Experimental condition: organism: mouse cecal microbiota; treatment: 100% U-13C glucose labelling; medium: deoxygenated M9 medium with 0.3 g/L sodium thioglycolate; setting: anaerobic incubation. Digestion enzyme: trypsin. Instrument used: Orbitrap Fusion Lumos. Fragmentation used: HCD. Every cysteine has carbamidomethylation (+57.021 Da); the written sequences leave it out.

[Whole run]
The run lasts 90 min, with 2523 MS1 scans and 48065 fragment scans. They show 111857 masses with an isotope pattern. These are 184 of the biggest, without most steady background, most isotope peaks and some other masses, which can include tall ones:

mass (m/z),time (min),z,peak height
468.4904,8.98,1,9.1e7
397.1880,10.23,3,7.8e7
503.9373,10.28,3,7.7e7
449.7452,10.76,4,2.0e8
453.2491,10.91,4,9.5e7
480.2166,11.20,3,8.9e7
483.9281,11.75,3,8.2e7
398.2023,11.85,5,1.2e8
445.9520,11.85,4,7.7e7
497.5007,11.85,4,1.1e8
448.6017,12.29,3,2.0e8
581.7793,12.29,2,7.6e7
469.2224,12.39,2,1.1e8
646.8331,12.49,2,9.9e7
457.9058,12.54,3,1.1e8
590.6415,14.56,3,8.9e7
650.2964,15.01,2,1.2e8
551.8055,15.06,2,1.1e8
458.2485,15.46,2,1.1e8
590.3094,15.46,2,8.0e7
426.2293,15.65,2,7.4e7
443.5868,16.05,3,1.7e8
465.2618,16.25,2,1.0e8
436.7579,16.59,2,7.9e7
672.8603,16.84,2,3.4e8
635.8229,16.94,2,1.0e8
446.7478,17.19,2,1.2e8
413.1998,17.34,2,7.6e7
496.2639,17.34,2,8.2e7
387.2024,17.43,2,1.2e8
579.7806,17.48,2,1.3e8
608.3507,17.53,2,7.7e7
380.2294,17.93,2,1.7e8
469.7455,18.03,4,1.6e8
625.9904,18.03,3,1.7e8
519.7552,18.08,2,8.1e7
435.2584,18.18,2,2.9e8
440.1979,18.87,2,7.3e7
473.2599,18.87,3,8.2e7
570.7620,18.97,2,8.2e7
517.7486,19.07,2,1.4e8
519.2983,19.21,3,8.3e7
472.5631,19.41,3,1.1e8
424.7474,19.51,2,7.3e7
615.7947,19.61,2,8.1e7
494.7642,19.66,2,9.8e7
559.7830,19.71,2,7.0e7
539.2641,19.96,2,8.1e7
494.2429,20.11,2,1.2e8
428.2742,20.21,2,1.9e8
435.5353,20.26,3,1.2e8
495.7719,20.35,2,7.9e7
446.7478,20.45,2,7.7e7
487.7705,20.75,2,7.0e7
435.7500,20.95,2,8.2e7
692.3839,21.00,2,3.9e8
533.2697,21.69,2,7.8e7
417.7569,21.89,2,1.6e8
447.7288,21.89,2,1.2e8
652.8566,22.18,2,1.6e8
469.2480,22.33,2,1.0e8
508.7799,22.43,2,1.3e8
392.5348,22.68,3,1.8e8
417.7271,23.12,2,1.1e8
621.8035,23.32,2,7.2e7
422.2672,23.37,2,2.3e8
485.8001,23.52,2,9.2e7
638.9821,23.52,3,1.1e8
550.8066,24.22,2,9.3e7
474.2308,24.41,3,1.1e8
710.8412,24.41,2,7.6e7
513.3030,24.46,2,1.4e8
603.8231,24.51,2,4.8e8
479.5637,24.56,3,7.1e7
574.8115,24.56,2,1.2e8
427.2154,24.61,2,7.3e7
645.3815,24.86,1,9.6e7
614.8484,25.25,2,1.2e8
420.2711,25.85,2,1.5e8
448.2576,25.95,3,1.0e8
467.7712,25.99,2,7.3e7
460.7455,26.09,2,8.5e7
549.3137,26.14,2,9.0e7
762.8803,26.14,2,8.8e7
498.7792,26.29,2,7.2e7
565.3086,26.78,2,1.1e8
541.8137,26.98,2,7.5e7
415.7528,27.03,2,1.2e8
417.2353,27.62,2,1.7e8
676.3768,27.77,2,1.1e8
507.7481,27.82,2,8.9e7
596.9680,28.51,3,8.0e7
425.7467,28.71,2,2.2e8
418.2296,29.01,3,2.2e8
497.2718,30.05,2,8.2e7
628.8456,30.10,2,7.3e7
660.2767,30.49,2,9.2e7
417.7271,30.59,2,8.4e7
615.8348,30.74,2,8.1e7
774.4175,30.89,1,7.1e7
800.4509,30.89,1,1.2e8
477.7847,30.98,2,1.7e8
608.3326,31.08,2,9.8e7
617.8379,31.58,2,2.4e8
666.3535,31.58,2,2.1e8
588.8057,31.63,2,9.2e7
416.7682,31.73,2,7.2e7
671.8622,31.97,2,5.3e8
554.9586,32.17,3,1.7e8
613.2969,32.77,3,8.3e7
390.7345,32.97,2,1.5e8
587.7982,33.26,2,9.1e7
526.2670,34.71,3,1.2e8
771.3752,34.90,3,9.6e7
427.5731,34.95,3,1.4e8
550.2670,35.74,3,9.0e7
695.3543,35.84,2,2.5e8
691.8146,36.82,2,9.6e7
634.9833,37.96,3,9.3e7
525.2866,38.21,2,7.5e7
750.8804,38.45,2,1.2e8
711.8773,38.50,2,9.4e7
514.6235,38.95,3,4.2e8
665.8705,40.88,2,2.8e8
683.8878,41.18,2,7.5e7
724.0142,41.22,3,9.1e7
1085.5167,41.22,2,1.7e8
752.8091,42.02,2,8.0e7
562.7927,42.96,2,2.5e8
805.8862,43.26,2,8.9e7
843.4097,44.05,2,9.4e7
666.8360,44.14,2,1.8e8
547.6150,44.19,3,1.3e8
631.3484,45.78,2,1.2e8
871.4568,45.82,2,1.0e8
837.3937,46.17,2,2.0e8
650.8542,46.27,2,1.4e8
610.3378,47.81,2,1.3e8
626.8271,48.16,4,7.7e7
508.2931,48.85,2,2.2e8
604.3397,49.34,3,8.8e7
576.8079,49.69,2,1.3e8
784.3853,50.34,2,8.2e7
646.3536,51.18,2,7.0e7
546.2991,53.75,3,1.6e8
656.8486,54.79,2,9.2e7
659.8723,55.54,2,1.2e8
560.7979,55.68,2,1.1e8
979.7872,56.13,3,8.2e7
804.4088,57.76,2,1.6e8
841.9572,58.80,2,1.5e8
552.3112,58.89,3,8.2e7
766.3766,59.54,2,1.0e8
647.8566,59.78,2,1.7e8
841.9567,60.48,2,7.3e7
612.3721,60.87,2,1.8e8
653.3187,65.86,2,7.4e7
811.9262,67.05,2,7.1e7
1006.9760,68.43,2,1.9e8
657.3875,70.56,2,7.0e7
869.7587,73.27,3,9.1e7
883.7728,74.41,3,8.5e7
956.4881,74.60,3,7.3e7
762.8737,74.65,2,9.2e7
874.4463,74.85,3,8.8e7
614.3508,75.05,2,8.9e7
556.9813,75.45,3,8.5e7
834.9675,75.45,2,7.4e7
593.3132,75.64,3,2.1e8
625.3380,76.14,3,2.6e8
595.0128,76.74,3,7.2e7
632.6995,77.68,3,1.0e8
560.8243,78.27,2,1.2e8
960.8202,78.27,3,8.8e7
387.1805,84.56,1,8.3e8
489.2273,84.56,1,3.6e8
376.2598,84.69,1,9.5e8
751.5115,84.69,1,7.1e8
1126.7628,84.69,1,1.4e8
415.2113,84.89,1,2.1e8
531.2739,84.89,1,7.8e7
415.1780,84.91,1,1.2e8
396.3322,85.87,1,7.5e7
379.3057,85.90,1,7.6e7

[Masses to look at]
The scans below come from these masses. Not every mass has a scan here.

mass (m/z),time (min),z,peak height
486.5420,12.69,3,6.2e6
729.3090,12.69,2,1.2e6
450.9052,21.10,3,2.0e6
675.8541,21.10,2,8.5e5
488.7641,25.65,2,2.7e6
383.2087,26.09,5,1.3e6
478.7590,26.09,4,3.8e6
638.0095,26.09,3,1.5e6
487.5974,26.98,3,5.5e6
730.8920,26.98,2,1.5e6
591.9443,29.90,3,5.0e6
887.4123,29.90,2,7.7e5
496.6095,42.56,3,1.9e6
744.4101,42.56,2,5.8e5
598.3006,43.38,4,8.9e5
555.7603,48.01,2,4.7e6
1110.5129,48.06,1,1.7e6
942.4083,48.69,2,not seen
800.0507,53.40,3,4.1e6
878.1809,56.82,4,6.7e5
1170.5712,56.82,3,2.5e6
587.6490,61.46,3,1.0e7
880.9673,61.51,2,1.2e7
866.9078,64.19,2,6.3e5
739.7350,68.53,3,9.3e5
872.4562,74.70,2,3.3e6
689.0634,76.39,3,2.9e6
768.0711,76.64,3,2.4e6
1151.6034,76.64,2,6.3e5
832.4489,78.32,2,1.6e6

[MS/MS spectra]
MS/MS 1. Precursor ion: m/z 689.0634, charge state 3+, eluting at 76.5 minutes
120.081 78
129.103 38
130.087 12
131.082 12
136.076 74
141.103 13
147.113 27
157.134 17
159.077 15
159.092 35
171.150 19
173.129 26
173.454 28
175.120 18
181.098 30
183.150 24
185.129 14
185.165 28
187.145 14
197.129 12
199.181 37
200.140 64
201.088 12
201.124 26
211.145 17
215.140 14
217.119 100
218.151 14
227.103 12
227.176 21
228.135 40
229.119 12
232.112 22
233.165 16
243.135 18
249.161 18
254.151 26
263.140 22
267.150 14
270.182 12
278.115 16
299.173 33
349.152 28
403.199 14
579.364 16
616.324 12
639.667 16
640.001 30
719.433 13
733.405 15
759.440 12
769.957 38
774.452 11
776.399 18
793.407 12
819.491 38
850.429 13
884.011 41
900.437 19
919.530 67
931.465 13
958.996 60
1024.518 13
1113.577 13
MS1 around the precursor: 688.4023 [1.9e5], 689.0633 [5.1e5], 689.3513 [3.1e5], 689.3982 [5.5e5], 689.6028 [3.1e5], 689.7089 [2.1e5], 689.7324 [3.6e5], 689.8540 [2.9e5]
Rank 1: NLAEVTSAADILVVAIGRPR
Probability: 90%
Lower-ranked matches: -
Fragment assignments: y1 at 175.120, a2 at 200.140, b2 at 228.135, int(VVA) at 270.182, b3 at 299.173, y14(2+) at 719.433, y15(2+) at 769.957, y16(2+) at 819.491, y17(2+) at 884.011, y18(2+) at 919.530

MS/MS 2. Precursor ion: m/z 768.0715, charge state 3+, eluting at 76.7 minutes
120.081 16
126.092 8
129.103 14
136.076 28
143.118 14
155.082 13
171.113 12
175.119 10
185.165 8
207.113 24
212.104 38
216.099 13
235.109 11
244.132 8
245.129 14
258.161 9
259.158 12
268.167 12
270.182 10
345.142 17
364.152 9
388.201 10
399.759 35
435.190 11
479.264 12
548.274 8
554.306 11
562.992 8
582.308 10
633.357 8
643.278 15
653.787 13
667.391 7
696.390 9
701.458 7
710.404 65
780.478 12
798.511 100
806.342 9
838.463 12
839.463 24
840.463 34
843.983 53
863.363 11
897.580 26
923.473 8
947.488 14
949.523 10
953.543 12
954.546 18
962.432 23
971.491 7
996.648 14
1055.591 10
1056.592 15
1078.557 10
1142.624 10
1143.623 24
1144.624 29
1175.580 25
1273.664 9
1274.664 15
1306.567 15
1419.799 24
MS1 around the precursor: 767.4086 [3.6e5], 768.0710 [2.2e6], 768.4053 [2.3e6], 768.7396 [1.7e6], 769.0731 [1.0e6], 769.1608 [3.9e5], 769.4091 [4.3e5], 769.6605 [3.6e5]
Rank 1: APDEMVYGVSQEVVPGLVATLK
Probability: 90%
Lower-ranked matches: -
Fragment assignments: y1-H2O at 129.103, immonium Y at 136.076, int(GVS) at 244.132, int(PGL) at 268.167, int(GLV) at 270.182, int(SQE) at 345.142, y8(2+) at 399.759, b6 at 643.278, y7 at 701.458, y8 at 798.511, b7 at 806.342, b8 at 863.363, y9 at 897.580, b9 at 962.432, y10 at 996.648, b12 at 1306.567

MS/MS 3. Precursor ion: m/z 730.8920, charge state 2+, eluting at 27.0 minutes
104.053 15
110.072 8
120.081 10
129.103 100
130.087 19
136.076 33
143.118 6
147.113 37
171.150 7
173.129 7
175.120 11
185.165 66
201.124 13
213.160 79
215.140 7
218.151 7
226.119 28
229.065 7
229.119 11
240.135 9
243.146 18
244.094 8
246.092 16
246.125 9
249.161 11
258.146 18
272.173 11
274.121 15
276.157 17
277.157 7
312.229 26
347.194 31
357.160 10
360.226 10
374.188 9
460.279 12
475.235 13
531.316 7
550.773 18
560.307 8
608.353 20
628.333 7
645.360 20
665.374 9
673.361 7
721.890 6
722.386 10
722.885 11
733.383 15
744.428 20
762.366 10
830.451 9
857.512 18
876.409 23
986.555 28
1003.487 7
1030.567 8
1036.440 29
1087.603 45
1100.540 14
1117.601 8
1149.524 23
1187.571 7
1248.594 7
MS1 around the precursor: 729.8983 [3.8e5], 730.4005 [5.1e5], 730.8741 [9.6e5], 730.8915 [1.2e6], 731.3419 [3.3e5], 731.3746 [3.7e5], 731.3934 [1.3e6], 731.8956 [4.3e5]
Rank 1: MNKTELVNAIAEK
Probability: 99%
Lower-ranked matches: -
Fragment assignments: immonium M at 104.053, y1-H2O at 129.103, y1-NH3 at 130.087, y1 at 147.113, b2-NH3 at 229.065, b2 at 246.092, y2-H2O at 258.146, y2 at 276.157, y3 at 347.194, b3-NH3 at 357.160, b3 at 374.188, y4 at 460.279, b4 at 475.235, y5 at 531.316, y11(2+) at 608.353, y6-NH3 at 628.333, y6 at 645.360, y12(2+) at 665.374, precursor-H2O(2+) at 721.890, precursor-NH3(2+) at 722.386, precursor-NH3(2+)+i at 722.885, y7 at 744.428, y8 at 857.512, y9 at 986.555, y10 at 1087.603
Apparently also in the isolation window: VLVLCNSDAEAAAK [z=2] - b2 at 213.160, y2 at 218.151, b3 at 312.229, y4 at 360.226, y6 at 560.307, y8 at 762.366, y9 at 876.409, y10 at 1036.440, y11 at 1149.524, y12 at 1248.594

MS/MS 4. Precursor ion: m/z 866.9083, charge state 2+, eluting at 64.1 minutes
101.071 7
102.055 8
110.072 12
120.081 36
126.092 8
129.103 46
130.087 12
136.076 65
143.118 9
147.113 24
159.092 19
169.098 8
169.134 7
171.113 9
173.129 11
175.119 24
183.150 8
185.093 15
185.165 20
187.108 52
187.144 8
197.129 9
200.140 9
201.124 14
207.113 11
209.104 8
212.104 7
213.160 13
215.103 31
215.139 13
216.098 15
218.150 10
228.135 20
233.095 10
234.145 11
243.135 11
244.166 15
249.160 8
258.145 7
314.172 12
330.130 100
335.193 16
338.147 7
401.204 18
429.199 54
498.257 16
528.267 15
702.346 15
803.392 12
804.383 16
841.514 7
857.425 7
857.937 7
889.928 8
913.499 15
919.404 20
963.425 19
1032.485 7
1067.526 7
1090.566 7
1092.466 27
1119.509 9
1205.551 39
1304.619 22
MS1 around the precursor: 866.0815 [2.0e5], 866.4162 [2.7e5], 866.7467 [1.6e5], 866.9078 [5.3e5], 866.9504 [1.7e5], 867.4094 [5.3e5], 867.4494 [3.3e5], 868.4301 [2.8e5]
Rank 1: DVDVVLECTGFYTSK
Probability: 99%
Lower-ranked matches: -
Fragment assignments: immonium E at 102.055, immonium F at 120.081, y1-H2O at 129.103, y1-NH3 at 130.087, immonium Y at 136.076, y1 at 147.113, int(VL-CO) at 185.165, a2 at 187.108, int(VL) at 213.160, b2 at 215.103, int(LE-CO) at 215.139, y2 at 234.145, int(LE) at 243.135, int(VDV) at 314.172, b3 at 330.130, y3 at 335.193, a4 at 401.204, b4 at 429.199, y4 at 498.257, b5 at 528.267, y6 at 702.346, y7 at 803.392, y8 at 963.425, y9 at 1092.466, y10 at 1205.551, y11 at 1304.619

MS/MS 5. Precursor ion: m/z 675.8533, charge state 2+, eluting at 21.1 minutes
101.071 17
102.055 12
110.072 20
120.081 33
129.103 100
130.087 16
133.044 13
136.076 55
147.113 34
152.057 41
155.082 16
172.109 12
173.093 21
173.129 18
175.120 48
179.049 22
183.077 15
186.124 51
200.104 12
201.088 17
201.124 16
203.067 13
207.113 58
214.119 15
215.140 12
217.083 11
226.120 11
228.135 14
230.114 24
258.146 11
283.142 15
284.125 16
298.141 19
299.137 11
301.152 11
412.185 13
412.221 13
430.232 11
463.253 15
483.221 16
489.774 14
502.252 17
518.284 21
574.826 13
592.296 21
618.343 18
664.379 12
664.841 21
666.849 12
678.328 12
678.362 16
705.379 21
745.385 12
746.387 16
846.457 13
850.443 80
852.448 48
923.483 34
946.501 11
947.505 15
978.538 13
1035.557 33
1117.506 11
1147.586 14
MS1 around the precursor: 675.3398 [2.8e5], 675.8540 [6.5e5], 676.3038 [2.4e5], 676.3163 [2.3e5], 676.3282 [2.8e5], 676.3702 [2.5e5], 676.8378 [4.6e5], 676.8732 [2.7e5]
Rank 1: DSLGKGENVYLR
Probability: 99%
Lower-ranked matches: -
Fragment assignments: immonium E at 102.055, immonium Y at 136.076, y1 at 175.120, b2 at 203.067, int(SLG) at 258.146, b3-H2O at 298.141, y8(2+) at 489.774, y9(2+) at 518.284, y10(2+) at 574.826, y11(2+) at 618.343, y5 at 664.379, precursor-H2O(2+) at 666.849, y7 at 850.443, y8 at 978.538, y9 at 1035.557

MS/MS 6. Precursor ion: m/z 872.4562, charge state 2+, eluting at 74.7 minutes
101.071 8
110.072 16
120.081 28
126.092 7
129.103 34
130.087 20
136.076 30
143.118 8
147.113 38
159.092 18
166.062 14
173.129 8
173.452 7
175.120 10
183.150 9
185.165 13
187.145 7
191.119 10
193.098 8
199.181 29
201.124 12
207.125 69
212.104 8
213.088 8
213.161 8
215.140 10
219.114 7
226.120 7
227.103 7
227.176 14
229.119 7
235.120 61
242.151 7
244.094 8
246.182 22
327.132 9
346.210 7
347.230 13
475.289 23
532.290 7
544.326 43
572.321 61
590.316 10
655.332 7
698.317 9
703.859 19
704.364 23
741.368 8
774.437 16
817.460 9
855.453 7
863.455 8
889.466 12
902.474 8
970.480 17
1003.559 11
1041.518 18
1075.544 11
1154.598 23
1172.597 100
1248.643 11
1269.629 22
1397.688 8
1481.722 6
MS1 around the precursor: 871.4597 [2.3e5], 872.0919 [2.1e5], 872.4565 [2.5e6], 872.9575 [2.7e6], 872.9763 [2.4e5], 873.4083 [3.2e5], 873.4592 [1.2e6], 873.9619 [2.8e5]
Rank 1: [-17.0265]-QLLPHPWDALDQTVK
Probability: 99%
Lower-ranked matches: -
Fragment assignments: immonium Q at 101.071, immonium H at 110.072, y1-H2O at 129.103, y1-NH3 at 130.087, y1 at 147.113, immonium W at 159.092, int(TV-CO) at 173.129, int(LL-CO) at 199.181, int(TV) at 201.124, int(PH-CO) at 207.125, int(LL) at 227.176, int(LD) at 229.119, int(PH) at 235.120, int(DQ) at 244.094, y2 at 246.182, y3 at 347.230, y4 at 475.289, a5 at 544.326, b5 at 572.321, y5 at 590.316, y11(2+) at 655.332, int(PWDALD) at 698.317, y12(2+) at 703.859, y12(2+)+i at 704.364, y7 at 774.437, b7 at 855.453, precursor-H2O(2+) at 863.455, y8 at 889.466, b8 at 970.480, b9 at 1041.518, y9 at 1075.544, b10 at 1154.598, y10 at 1172.597, b11 at 1269.629, b12 at 1397.688, b13-NH3 at 1481.722

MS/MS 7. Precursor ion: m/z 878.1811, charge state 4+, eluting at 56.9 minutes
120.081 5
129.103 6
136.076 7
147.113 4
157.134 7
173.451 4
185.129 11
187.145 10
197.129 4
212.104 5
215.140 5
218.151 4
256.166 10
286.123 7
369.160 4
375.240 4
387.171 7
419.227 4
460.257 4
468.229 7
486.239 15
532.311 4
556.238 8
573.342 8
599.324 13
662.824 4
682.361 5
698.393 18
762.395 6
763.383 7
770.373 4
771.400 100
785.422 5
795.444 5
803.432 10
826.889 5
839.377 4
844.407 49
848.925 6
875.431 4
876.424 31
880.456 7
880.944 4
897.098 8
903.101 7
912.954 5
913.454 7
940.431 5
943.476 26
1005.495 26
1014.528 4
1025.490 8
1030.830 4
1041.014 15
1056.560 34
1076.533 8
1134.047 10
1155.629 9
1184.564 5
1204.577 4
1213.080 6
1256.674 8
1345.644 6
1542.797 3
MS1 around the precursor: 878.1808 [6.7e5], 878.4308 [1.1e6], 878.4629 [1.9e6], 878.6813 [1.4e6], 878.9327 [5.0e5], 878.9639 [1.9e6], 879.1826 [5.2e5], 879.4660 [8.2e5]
Rank 1: LAAFGLTEPNAGTDAAGQQTTAVKDGDDYVINGTK
Probability: 99%
Lower-ranked matches: -
Fragment assignments: immonium F at 120.081, y1-H2O at 129.103, immonium Y at 136.076, y1 at 147.113, a2 at 157.134, b2 at 185.129, b3 at 256.166, y4 at 419.227, b5 at 460.257, y5 at 532.311, int(PNAGTD) at 556.238, b6 at 573.342, y12(2+) at 662.824, b8-H2O at 785.422, b8 at 803.432, y16(2+) at 848.925, y27(3+) at 903.101, y17(2+) at 912.954, y17(2+)+i at 913.454, y19(2+) at 1005.495, b10 at 1014.528, y20(2+) at 1041.014, y21(2+) at 1076.533, y22(2+) at 1134.047, y23(2+) at 1184.564, y24-NH3(2+) at 1204.577, y24(2+) at 1213.080, y27-NH3(2+) at 1345.644

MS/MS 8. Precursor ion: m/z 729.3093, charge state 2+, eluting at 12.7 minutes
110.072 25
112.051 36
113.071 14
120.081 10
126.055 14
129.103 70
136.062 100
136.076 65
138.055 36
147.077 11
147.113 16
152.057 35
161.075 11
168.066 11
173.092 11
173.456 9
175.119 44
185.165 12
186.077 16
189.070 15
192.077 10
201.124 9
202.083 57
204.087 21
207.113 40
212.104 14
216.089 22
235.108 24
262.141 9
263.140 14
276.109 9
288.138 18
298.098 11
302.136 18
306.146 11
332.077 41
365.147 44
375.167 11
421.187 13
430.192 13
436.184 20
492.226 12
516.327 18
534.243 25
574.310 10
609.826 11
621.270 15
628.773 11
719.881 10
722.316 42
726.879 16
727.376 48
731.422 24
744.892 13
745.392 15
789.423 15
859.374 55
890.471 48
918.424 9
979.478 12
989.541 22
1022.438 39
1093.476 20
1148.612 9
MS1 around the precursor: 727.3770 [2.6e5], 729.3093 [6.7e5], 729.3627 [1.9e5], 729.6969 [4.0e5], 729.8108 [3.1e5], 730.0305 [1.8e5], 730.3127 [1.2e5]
Rank 1: SNYAYHTEAMDR
Probability: 99%
Lower-ranked matches: -
Fragment assignments: immonium H at 110.072, immonium Y at 136.076, y1 at 175.119, b2 at 202.083, int(TEA) at 302.136, b3 at 365.147, y3 at 421.187, y7(2+) at 430.192, b4 at 436.184, y4 at 492.226, y5 at 621.270, y10(2+) at 628.773, y6 at 722.316, y7 at 859.374, y8 at 1022.438, y9 at 1093.476

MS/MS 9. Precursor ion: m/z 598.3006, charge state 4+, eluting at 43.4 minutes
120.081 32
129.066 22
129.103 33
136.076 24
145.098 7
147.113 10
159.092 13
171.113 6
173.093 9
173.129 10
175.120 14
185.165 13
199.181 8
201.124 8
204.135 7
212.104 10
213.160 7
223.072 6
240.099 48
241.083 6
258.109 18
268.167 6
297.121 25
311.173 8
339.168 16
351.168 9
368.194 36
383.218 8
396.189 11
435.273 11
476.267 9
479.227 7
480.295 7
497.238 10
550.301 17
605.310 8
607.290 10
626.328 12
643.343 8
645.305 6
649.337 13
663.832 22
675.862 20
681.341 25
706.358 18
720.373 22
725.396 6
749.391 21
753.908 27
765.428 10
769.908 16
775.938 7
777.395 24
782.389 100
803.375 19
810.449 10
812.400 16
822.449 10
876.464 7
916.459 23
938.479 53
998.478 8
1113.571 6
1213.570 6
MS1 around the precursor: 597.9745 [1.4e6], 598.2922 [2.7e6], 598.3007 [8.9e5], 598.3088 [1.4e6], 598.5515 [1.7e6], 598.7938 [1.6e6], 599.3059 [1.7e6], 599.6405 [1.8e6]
Rank 1: EKGCAVFTPSSIGSFGPSTPHVK
Probability: 90%
Lower-ranked matches: -
Fragment assignments: immonium F at 120.081, y1-H2O at 129.103, y1 at 147.113, y7(2+) at 383.218, y4 at 480.295, b6 at 645.305, y15(2+) at 749.391, y7 at 765.428, y8 at 822.449, y11 at 1113.571
Apparently also in the isolation window: VREETGMLVATEVAMR [z=3] - y1 at 175.120, y4 at 476.267, y5 at 605.310, y6 at 706.358, y7 at 777.395, b7 at 803.375, y8 at 876.464, b8 at 916.459

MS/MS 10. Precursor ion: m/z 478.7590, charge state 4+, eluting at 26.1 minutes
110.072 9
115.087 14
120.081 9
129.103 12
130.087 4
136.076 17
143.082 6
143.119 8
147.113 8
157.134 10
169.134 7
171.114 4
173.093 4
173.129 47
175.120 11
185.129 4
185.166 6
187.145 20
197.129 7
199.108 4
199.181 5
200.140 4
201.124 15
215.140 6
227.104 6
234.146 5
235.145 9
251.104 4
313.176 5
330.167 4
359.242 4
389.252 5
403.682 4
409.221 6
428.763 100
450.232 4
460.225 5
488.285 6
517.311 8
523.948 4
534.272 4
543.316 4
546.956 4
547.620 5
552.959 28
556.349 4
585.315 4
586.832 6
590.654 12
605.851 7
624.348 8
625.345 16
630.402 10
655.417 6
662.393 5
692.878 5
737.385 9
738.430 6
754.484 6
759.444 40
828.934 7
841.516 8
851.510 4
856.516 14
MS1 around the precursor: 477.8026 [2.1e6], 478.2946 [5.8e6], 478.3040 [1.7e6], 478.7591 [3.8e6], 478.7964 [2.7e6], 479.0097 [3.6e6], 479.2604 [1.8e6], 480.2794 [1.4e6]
Rank 1: AAISANHSATHLLHEALR
Probability: 99%
Lower-ranked matches: -
Fragment assignments: immonium H at 110.072, a2 at 115.087, b2 at 143.082, y1 at 175.120, y5(2+) at 313.176, y3 at 359.242, y4 at 488.285, y14(3+) at 523.948, y15(3+) at 552.959, y16(3+) at 590.654, y11(2+) at 624.348, y5 at 625.345, y12(2+) at 692.878, y6 at 738.430, y15(2+) at 828.934, y7 at 851.510
Apparently also in the isolation window: ISVVVNPVK [z=2] - y1 at 147.113, b2 at 201.124, y5 at 556.349, y6 at 655.417, y7 at 754.484, y8 at 841.516

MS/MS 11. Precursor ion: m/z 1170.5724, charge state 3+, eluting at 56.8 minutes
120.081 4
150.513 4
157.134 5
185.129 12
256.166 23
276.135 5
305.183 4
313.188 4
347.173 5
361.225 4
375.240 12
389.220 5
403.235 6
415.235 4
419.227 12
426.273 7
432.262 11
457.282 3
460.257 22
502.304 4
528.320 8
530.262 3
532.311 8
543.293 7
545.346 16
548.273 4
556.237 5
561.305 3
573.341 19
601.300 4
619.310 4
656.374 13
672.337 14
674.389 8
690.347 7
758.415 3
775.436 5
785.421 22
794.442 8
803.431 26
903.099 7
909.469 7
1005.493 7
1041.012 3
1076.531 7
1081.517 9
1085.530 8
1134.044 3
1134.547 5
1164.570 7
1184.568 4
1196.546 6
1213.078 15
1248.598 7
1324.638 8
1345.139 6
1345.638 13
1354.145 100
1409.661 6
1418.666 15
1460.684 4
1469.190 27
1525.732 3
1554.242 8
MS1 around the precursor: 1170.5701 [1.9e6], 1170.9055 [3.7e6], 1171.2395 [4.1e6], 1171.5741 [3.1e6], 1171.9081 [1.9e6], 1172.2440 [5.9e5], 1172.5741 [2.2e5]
Same neutral mass as scan 7, in a different charge state and at about the same time. Shared peaks include that scan's y4, y5, y19(2+), y20(2+), y21(2+), y22(2+), y23(2+) and y24(2+).
Rank 1: LAAFGLTEPNAGTDAAGQQTTAVKDGDDYVINGTK
Probability: 99%
Lower-ranked matches: -
Fragment assignments: immonium F at 120.081, a2 at 157.134, b2 at 185.129, b3 at 256.166, int(AFG) at 276.135, y3 at 305.183, int(AAFG) at 347.173, a4 at 375.240, int(AFGL) at 389.220, b4 at 403.235, y4 at 419.227, a5 at 432.262, b5 at 460.257, y5 at 532.311, a6 at 545.346, int(PNAGTD) at 556.237, b6 at 573.341, b7-H2O at 656.374, b7 at 674.389, a8 at 775.436, b8-H2O at 785.421, y7 at 794.442, b8 at 803.431, y8 at 909.469, y19(2+) at 1005.493, y20(2+) at 1041.012, y21(2+) at 1076.531, y10 at 1081.517, y22(2+) at 1134.044, y22(2+)+i at 1134.547, precursor-H2O(3+) at 1164.570, y23(2+) at 1184.568, y11 at 1196.546, y24(2+) at 1213.078, y25(2+) at 1248.598, y12 at 1324.638, y27-H2O(2+) at 1345.139, y27-NH3(2+) at 1345.638, y27(2+) at 1354.145, y28-H2O(2+) at 1409.661, y28(2+) at 1418.666, y29-NH3(2+) at 1460.684, y29(2+) at 1469.190, y30(2+) at 1525.732, y31(2+) at 1554.242

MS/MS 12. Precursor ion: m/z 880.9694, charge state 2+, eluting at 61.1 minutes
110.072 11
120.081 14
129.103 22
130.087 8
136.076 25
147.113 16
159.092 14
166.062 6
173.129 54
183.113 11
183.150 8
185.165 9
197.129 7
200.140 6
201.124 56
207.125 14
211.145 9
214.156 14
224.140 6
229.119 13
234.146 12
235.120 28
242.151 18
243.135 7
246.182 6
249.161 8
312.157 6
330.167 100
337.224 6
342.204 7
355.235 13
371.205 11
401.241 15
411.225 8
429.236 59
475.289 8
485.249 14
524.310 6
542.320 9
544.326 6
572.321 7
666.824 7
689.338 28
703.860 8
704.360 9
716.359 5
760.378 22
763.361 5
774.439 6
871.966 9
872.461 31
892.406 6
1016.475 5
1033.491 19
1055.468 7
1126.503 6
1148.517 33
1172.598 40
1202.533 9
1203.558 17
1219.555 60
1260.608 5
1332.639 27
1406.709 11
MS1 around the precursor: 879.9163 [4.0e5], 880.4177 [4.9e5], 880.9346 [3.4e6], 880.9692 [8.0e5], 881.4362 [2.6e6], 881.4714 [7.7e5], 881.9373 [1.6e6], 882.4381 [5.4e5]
Relative to scan 6, this peptide measures about 17.03 Da heavier. The peaks in common include that scan's y1, y2, y4, y7, y10 and y12(2+).
Rank 1: QLLPHPWDALDQTVK
Probability: 99%
Lower-ranked matches: -
Fragment assignments: immonium H at 110.072, y1-H2O at 129.103, y1-NH3 at 130.087, y1 at 147.113, immonium W at 159.092, a2 at 214.156, b2-H2O at 224.140, b2 at 242.151, y2 at 246.182, b3-H2O at 337.224, b3 at 355.235, y4 at 475.289, b8-H2O(2+) at 485.249, b5-NH3 at 572.321, y12(2+) at 703.860, y12(2+)+i at 704.360, y7 at 774.439, precursor-H2O(2+) at 871.966, y10 at 1172.598, y12 at 1406.709
Apparently also in the isolation window: SLEVIADCLAGFNHSK [z=2] - b2 at 201.124, y2 at 234.146, b3 at 330.167, y3 at 371.205, b4 at 429.236, b5 at 542.320, y6 at 689.338, y7 at 760.378, y9 at 1033.491, y10 at 1148.517, y11 at 1219.555, y12 at 1332.639

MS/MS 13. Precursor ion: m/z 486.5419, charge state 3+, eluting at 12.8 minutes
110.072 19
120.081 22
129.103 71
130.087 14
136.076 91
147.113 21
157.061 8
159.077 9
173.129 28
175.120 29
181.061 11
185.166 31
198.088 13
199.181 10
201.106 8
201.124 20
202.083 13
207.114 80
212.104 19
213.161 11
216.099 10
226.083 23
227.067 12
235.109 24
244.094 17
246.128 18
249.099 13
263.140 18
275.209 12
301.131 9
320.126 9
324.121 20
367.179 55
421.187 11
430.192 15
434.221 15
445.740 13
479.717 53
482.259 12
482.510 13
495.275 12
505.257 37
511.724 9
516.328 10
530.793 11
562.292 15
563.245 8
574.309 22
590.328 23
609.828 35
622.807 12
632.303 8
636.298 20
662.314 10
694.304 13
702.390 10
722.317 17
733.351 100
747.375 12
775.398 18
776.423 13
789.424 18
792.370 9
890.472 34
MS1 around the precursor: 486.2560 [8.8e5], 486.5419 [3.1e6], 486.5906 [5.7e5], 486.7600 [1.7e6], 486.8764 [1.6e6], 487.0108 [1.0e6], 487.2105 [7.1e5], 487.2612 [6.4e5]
Same neutral mass as scan 8, at another charge and at about the same time. Recurring here: scan 8's b2, y1, y3, y6 and y7(2+).
Rank 1: SNYAYHTEAMDR
Probability: 90%
Lower-ranked matches: -
Fragment assignments: immonium H at 110.072, immonium Y at 136.076, y1 at 175.120, b2 at 202.083, y3 at 421.187, y7(2+) at 430.192, y8(2+) at 511.724, y6 at 722.317

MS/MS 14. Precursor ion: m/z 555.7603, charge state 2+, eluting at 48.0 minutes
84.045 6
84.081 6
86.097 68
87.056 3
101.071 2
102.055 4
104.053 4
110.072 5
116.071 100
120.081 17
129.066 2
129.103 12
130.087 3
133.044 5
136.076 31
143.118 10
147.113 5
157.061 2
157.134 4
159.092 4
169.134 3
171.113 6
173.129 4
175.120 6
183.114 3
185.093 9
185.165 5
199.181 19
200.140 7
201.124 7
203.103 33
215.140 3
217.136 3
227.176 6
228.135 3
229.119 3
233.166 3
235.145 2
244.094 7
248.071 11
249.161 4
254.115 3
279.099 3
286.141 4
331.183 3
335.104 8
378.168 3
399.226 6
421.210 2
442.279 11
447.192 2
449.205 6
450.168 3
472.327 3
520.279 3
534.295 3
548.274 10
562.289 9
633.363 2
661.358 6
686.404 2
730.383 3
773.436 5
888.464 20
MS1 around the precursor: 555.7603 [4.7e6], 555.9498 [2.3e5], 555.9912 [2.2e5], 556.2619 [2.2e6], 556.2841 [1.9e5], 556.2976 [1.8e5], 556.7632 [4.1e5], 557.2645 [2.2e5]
Rank 1: IGLDYVSCSP
Probability: 99%
Lower-ranked matches: -
Fragment assignments: immonium L/I at 86.097, y1 at 116.071, immonium C(cam) at 133.044, immonium Y at 136.076, a2 at 143.118, b2 at 171.113, y2-H2O at 185.093, int(LD-CO) at 201.124, y2 at 203.103, int(LD) at 229.119, int(SC) at 248.071, int(DY) at 279.099, int(GLD) at 286.141, int(SCS) at 335.104, int(DYV) at 378.168, b4 at 399.226, int(GLDY) at 449.205, y4 at 450.168, a5 at 534.295, b5 at 562.289, a6 at 633.363, b6 at 661.358, b7-H2O at 730.383

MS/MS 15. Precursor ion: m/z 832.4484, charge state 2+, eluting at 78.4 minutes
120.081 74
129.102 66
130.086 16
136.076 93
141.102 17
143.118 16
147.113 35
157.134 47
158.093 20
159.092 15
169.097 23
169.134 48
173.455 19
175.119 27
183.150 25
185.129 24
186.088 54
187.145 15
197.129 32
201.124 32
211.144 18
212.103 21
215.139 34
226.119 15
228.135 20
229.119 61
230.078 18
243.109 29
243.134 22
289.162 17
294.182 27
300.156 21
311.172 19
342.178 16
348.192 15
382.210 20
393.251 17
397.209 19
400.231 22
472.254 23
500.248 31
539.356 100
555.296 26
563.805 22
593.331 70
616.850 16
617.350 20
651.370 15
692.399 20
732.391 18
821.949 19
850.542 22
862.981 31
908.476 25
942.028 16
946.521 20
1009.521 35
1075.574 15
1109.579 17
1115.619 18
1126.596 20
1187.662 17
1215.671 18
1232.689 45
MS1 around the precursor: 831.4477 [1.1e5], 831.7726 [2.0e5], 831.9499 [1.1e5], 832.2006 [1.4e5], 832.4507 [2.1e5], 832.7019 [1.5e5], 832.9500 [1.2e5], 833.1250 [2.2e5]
Rank 1: ALYELQTILSEIDR
Probability: 55%
Lower-ranked matches: something else 45%
Fragment assignments: immonium Y at 136.076, a2 at 157.134, y1-NH3 at 158.093, y1 at 175.119, b2 at 185.129, b3 at 348.192, y6 at 732.391, y8 at 946.521, y10 at 1187.662

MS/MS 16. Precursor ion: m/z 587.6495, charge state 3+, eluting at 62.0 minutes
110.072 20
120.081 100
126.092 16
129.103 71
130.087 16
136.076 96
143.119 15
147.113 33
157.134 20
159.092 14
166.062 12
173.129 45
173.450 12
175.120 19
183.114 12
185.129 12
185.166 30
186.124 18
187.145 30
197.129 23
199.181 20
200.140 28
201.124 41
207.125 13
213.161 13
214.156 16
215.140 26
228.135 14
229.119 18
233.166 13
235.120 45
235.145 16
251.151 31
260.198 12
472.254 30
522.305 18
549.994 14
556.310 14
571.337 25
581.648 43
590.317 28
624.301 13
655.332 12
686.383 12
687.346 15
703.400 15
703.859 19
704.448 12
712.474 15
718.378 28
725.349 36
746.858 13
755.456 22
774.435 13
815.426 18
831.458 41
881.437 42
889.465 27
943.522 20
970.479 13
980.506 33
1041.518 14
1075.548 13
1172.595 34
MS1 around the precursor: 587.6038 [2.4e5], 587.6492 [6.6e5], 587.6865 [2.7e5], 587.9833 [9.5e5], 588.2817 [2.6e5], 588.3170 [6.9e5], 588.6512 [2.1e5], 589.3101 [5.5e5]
The same neutral mass as scan 12, in a different charge state. The peaks in common include scan 12's y1, y7, y10 and y12(2+).
Rank 1: QLLPHPWDALDQTVK
Probability: 99%
Lower-ranked matches: -
Fragment assignments: immonium H at 110.072, y1-H2O at 129.103, y1-NH3 at 130.087, y1 at 147.113, immonium W at 159.092, a2 at 214.156, b5-H2O at 571.337, precursor-H2O(3+) at 581.648, y5 at 590.317, y11(2+) at 655.332, y6 at 703.400, y12(2+) at 703.859, y7 at 774.435, y8 at 889.465, b8-NH3 at 970.479, b9-NH3 at 1041.518, y9 at 1075.548, y10 at 1172.595
Apparently also in the isolation window: LHILNIIKETIPEAR [z=3] - y1 at 175.120, b2 at 251.151, y4 at 472.254, y6 at 686.383, b6 at 704.448, y7 at 815.426, y8 at 943.522

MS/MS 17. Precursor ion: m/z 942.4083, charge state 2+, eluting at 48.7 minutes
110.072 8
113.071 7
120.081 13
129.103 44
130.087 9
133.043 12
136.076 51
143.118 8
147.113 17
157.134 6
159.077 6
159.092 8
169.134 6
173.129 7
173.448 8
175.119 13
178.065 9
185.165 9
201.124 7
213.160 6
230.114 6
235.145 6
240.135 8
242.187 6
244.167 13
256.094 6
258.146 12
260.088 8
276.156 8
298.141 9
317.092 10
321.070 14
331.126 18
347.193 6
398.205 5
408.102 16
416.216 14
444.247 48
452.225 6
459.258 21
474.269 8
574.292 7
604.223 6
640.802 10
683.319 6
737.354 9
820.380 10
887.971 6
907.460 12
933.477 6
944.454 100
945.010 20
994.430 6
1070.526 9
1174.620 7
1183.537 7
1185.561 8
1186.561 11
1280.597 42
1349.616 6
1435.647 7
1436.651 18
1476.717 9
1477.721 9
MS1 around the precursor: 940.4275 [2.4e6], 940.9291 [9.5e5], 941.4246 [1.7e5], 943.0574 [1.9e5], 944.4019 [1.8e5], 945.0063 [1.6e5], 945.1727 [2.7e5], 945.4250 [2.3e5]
Rank 1: CCSPVPGDEICGYITR
Probability: 90%
Lower-ranked matches: -
Fragment assignments: a1 at 133.043, immonium Y at 136.076, y1 at 175.119, b2 at 321.070, b3 at 408.102, b5 at 604.223, y11(2+) at 640.802, y10 at 1183.537, y11 at 1280.597, y13 at 1476.717, y13+i at 1477.721

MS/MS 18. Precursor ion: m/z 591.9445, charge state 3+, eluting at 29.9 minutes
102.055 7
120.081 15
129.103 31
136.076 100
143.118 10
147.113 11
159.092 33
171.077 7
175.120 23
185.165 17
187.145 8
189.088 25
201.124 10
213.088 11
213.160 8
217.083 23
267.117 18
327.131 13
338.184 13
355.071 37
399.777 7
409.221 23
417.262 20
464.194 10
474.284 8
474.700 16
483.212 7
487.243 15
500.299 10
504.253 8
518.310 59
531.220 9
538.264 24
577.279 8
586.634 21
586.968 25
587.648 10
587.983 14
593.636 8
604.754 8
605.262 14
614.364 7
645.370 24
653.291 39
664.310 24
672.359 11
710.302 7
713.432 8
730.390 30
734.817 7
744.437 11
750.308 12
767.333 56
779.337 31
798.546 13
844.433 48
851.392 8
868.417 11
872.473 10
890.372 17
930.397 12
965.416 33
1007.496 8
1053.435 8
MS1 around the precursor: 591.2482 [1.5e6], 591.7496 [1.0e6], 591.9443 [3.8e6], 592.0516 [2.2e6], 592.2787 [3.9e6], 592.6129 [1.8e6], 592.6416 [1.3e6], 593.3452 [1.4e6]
Rank 1: RFLTPDNYNDEAYR
Probability: 99%
Lower-ranked matches: -
Fragment assignments: immonium E at 102.055, immonium F at 120.081, immonium Y at 136.076, y1 at 175.120, int(PD) at 213.088, int(PDN) at 327.131, y2 at 338.184, y3 at 409.221, b3 at 417.262, b4-H2O at 500.299, b8(2+) at 504.253, b4 at 518.310, y4 at 538.264, y5 at 653.291, b6 at 730.390, y6-NH3 at 750.308, y6 at 767.333, b7 at 844.433, y7 at 930.397, b8 at 1007.496
Apparently also in the isolation window: SEWDSLCER [z=2] - b2 at 217.083, y3 at 464.194, y4 at 577.279, y5 at 664.310, y6 at 779.337, y7 at 965.416

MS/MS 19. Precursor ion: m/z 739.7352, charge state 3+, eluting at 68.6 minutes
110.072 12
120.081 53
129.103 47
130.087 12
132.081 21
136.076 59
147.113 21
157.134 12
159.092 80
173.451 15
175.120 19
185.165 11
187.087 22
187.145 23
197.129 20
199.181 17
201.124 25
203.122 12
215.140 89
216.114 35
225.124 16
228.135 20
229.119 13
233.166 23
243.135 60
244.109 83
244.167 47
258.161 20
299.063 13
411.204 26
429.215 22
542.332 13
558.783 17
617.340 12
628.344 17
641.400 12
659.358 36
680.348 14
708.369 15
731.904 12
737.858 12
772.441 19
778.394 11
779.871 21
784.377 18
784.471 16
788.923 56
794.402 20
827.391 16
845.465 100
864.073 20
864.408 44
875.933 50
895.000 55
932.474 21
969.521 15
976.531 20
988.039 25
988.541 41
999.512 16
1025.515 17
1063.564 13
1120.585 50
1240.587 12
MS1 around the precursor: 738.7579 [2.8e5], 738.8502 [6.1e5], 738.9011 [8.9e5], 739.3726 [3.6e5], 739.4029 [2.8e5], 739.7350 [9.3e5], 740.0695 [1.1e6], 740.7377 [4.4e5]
Rank 1: ELWVINSLASPRPTLETYK
Probability: 90%
Lower-ranked matches: -
Fragment assignments: y1-H2O at 129.103, y1-NH3 at 130.087, immonium Y at 136.076, y1 at 147.113, immonium W at 159.092, a2 at 215.140, b2-H2O at 225.124, b2 at 243.135, b3-H2O at 411.204, b3 at 429.215, y13(2+) at 731.904, y14(2+) at 788.923, y15(2+) at 845.465, y16(2+) at 895.000, y17(2+) at 988.039, y17(2+)+i at 988.541

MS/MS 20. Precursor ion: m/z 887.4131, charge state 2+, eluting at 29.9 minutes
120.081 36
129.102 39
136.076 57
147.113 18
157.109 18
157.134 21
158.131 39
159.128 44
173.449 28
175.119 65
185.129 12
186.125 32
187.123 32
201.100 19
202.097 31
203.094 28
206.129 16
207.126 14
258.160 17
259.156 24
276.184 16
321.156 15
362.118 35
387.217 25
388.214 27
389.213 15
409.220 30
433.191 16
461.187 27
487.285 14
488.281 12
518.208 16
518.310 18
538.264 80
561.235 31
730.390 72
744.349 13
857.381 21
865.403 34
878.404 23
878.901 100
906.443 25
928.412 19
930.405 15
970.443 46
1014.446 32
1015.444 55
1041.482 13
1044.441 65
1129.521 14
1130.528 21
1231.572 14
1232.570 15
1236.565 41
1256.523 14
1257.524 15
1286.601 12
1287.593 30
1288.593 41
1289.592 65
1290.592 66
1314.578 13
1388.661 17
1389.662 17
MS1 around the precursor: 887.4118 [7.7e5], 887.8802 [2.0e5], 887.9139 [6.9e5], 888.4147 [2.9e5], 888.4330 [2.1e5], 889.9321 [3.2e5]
The same neutral mass as scan 18, in a different charge state and at about the same time. Recurring here: that scan's b4, b6, y1, y3, y4 and y7.
Rank 1: RFLTPDNYNDEAYR
Probability: 90%
Lower-ranked matches: -
Fragment assignments: immonium F at 120.081, immonium Y at 136.076, y1-H2O at 157.109, y1 at 175.119, a2 at 276.184, y2-NH3 at 321.156, y3 at 409.220, b4 at 518.310, y4 at 538.264, b6 at 730.390, precursor-H2O(2+) at 878.404, precursor-NH3(2+) at 878.901, y7 at 930.405, y8 at 1044.441, b10 at 1236.565, y10 at 1256.523, y10+i at 1257.524

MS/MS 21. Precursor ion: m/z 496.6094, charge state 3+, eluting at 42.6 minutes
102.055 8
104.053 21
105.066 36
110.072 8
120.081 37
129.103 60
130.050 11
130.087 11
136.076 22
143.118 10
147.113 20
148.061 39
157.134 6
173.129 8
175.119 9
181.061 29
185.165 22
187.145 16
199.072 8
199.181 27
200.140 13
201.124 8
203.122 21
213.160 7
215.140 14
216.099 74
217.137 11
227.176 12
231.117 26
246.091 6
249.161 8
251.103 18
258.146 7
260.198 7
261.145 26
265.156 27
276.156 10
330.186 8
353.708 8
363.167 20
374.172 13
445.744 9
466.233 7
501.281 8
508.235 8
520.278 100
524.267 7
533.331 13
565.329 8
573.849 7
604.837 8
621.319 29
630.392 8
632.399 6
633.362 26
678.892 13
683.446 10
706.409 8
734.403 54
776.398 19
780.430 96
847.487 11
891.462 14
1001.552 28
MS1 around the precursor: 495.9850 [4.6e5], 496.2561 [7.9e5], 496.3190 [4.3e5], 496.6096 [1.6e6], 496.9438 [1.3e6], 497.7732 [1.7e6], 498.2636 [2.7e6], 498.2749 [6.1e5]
Rank 1: MNLKPEEISSVIK
Probability: 90%
Lower-ranked matches: -
Fragment assignments: immonium E at 102.055, immonium M at 104.053, y1-H2O at 129.103, y1-NH3 at 130.087, y1 at 147.113, y4-NH3(2+) at 215.140, b2 at 246.091, y2 at 260.198, y9(2+) at 501.281, y5 at 533.331, y10(2+) at 565.329, y12(2+) at 678.892, y9 at 1001.552

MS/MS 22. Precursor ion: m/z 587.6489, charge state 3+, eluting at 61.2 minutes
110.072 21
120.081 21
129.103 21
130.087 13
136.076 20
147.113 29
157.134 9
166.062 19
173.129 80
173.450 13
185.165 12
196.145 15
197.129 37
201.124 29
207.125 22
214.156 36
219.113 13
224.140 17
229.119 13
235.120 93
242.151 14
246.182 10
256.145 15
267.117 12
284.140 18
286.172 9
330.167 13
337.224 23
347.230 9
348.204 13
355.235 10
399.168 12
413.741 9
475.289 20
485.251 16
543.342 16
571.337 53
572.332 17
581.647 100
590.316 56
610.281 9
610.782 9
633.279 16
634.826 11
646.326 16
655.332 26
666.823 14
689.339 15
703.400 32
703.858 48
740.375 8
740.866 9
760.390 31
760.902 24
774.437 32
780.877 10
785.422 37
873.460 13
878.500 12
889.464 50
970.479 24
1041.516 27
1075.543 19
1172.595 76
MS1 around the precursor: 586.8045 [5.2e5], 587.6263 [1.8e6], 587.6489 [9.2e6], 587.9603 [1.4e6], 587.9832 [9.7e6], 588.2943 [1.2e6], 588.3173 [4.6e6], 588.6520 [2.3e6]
Same neutral mass as scan 12, in a different charge state and at about the same time. Shared peaks include scan 12's b2, b3, y1, y2, y4, y7, y10 and y12(2+).
Rank 1: QLLPHPWDALDQTVK
Probability: 99%
Lower-ranked matches: -
Fragment assignments: immonium H at 110.072, y1-H2O at 129.103, y1-NH3 at 130.087, y1 at 147.113, int(TV-CO) at 173.129, int(TV) at 201.124, int(PH-CO) at 207.125, a2 at 214.156, b2-H2O at 224.140, int(LD) at 229.119, int(PH) at 235.120, b2 at 242.151, y2 at 246.182, int(PW-CO) at 256.145, int(PW) at 284.140, b5-H2O(2+) at 286.172, b3-H2O at 337.224, y3 at 347.230, int(LPH) at 348.204, b3 at 355.235, int(PWD) at 399.168, y4 at 475.289, b8-H2O(2+) at 485.251, b5-H2O at 571.337, precursor-H2O(3+) at 581.647, y5 at 590.316, int(PHPWD) at 633.279, b11-H2O(2+) at 634.826, y11-H2O(2+) at 646.326, y11(2+) at 655.332, y6 at 703.400, y12(2+) at 703.858, y7 at 774.437, y8 at 889.464, b8-NH3 at 970.479, b9-NH3 at 1041.516, y9 at 1075.543, y10 at 1172.595

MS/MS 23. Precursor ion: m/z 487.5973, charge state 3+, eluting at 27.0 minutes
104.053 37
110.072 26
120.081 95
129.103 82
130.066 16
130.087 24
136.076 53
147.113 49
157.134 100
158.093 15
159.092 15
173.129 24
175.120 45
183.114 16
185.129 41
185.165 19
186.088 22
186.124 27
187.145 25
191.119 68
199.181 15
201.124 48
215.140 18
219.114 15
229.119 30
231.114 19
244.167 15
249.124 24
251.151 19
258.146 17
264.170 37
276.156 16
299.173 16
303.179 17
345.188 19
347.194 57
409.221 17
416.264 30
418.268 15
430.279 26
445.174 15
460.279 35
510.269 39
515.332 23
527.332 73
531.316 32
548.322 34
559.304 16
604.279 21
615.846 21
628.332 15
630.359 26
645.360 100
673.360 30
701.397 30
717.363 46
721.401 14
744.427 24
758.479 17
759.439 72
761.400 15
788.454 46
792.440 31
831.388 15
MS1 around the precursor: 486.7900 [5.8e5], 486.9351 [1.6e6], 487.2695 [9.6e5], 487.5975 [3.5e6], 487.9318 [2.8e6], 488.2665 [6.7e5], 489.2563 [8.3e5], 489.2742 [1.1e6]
Same neutral mass as scan 3, at another charge and at about the same time. Recurring here: scan 3's y1, y2, y3, y4, y5, y6 and y7.
Rank 1: MNKTELVNAIAEK
Probability: 99%
Lower-ranked matches: -
Fragment assignments: immonium M at 104.053, y1-H2O at 129.103, y1-NH3 at 130.087, y1 at 147.113, b4-H2O(2+) at 229.119, y2-H2O at 258.146, y2 at 276.156, int(NAI) at 299.173, y3 at 347.194, y4 at 460.279, y5 at 531.316, b5 at 604.279, y6-NH3 at 628.332, y6 at 645.360, b6 at 717.363, y7 at 744.427

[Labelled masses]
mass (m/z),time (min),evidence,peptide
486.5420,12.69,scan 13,SNYAYHTEAMDR
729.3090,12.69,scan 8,SNYAYHTEAMDR
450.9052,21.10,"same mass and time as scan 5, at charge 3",DSLGKGENVYLR
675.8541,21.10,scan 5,DSLGKGENVYLR
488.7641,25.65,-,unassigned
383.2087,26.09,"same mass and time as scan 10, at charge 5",AAISANHSATHLLHEALR
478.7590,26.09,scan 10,AAISANHSATHLLHEALR
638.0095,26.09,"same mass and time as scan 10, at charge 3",AAISANHSATHLLHEALR
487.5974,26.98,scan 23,MNKTELVNAIAEK
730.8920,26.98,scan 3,MNKTELVNAIAEK
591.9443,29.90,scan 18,RFLTPDNYNDEAYR
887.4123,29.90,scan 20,RFLTPDNYNDEAYR
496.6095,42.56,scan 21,MNLKPEEISSVIK
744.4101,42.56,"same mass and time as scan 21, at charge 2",MNLKPEEISSVIK
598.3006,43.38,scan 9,EKGCAVFTPSSIGSFGPSTPHVK
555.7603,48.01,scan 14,IGLDYVSCSP
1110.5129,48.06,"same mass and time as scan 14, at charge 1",IGLDYVSCSP
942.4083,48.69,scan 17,CCSPVPGDEICGYITR
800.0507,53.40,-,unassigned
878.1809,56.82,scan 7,LAAFGLTEPNAGTDAAGQQTTAVKDGDDYVINGTK
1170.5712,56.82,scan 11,LAAFGLTEPNAGTDAAGQQTTAVKDGDDYVINGTK
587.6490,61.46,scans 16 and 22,QLLPHPWDALDQTVK
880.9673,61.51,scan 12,QLLPHPWDALDQTVK
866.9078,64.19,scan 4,DVDVVLECTGFYTSK
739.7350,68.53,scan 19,ELWVINSLASPRPTLETYK
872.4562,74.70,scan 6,[-17.0265]-QLLPHPWDALDQTVK
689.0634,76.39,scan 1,NLAEVTSAADILVVAIGRPR
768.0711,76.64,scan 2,APDEMVYGVSQEVVPGLVATLK
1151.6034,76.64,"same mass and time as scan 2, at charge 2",APDEMVYGVSQEVVPGLVATLK
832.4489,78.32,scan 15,ALYELQTILSEIDR (uncertain)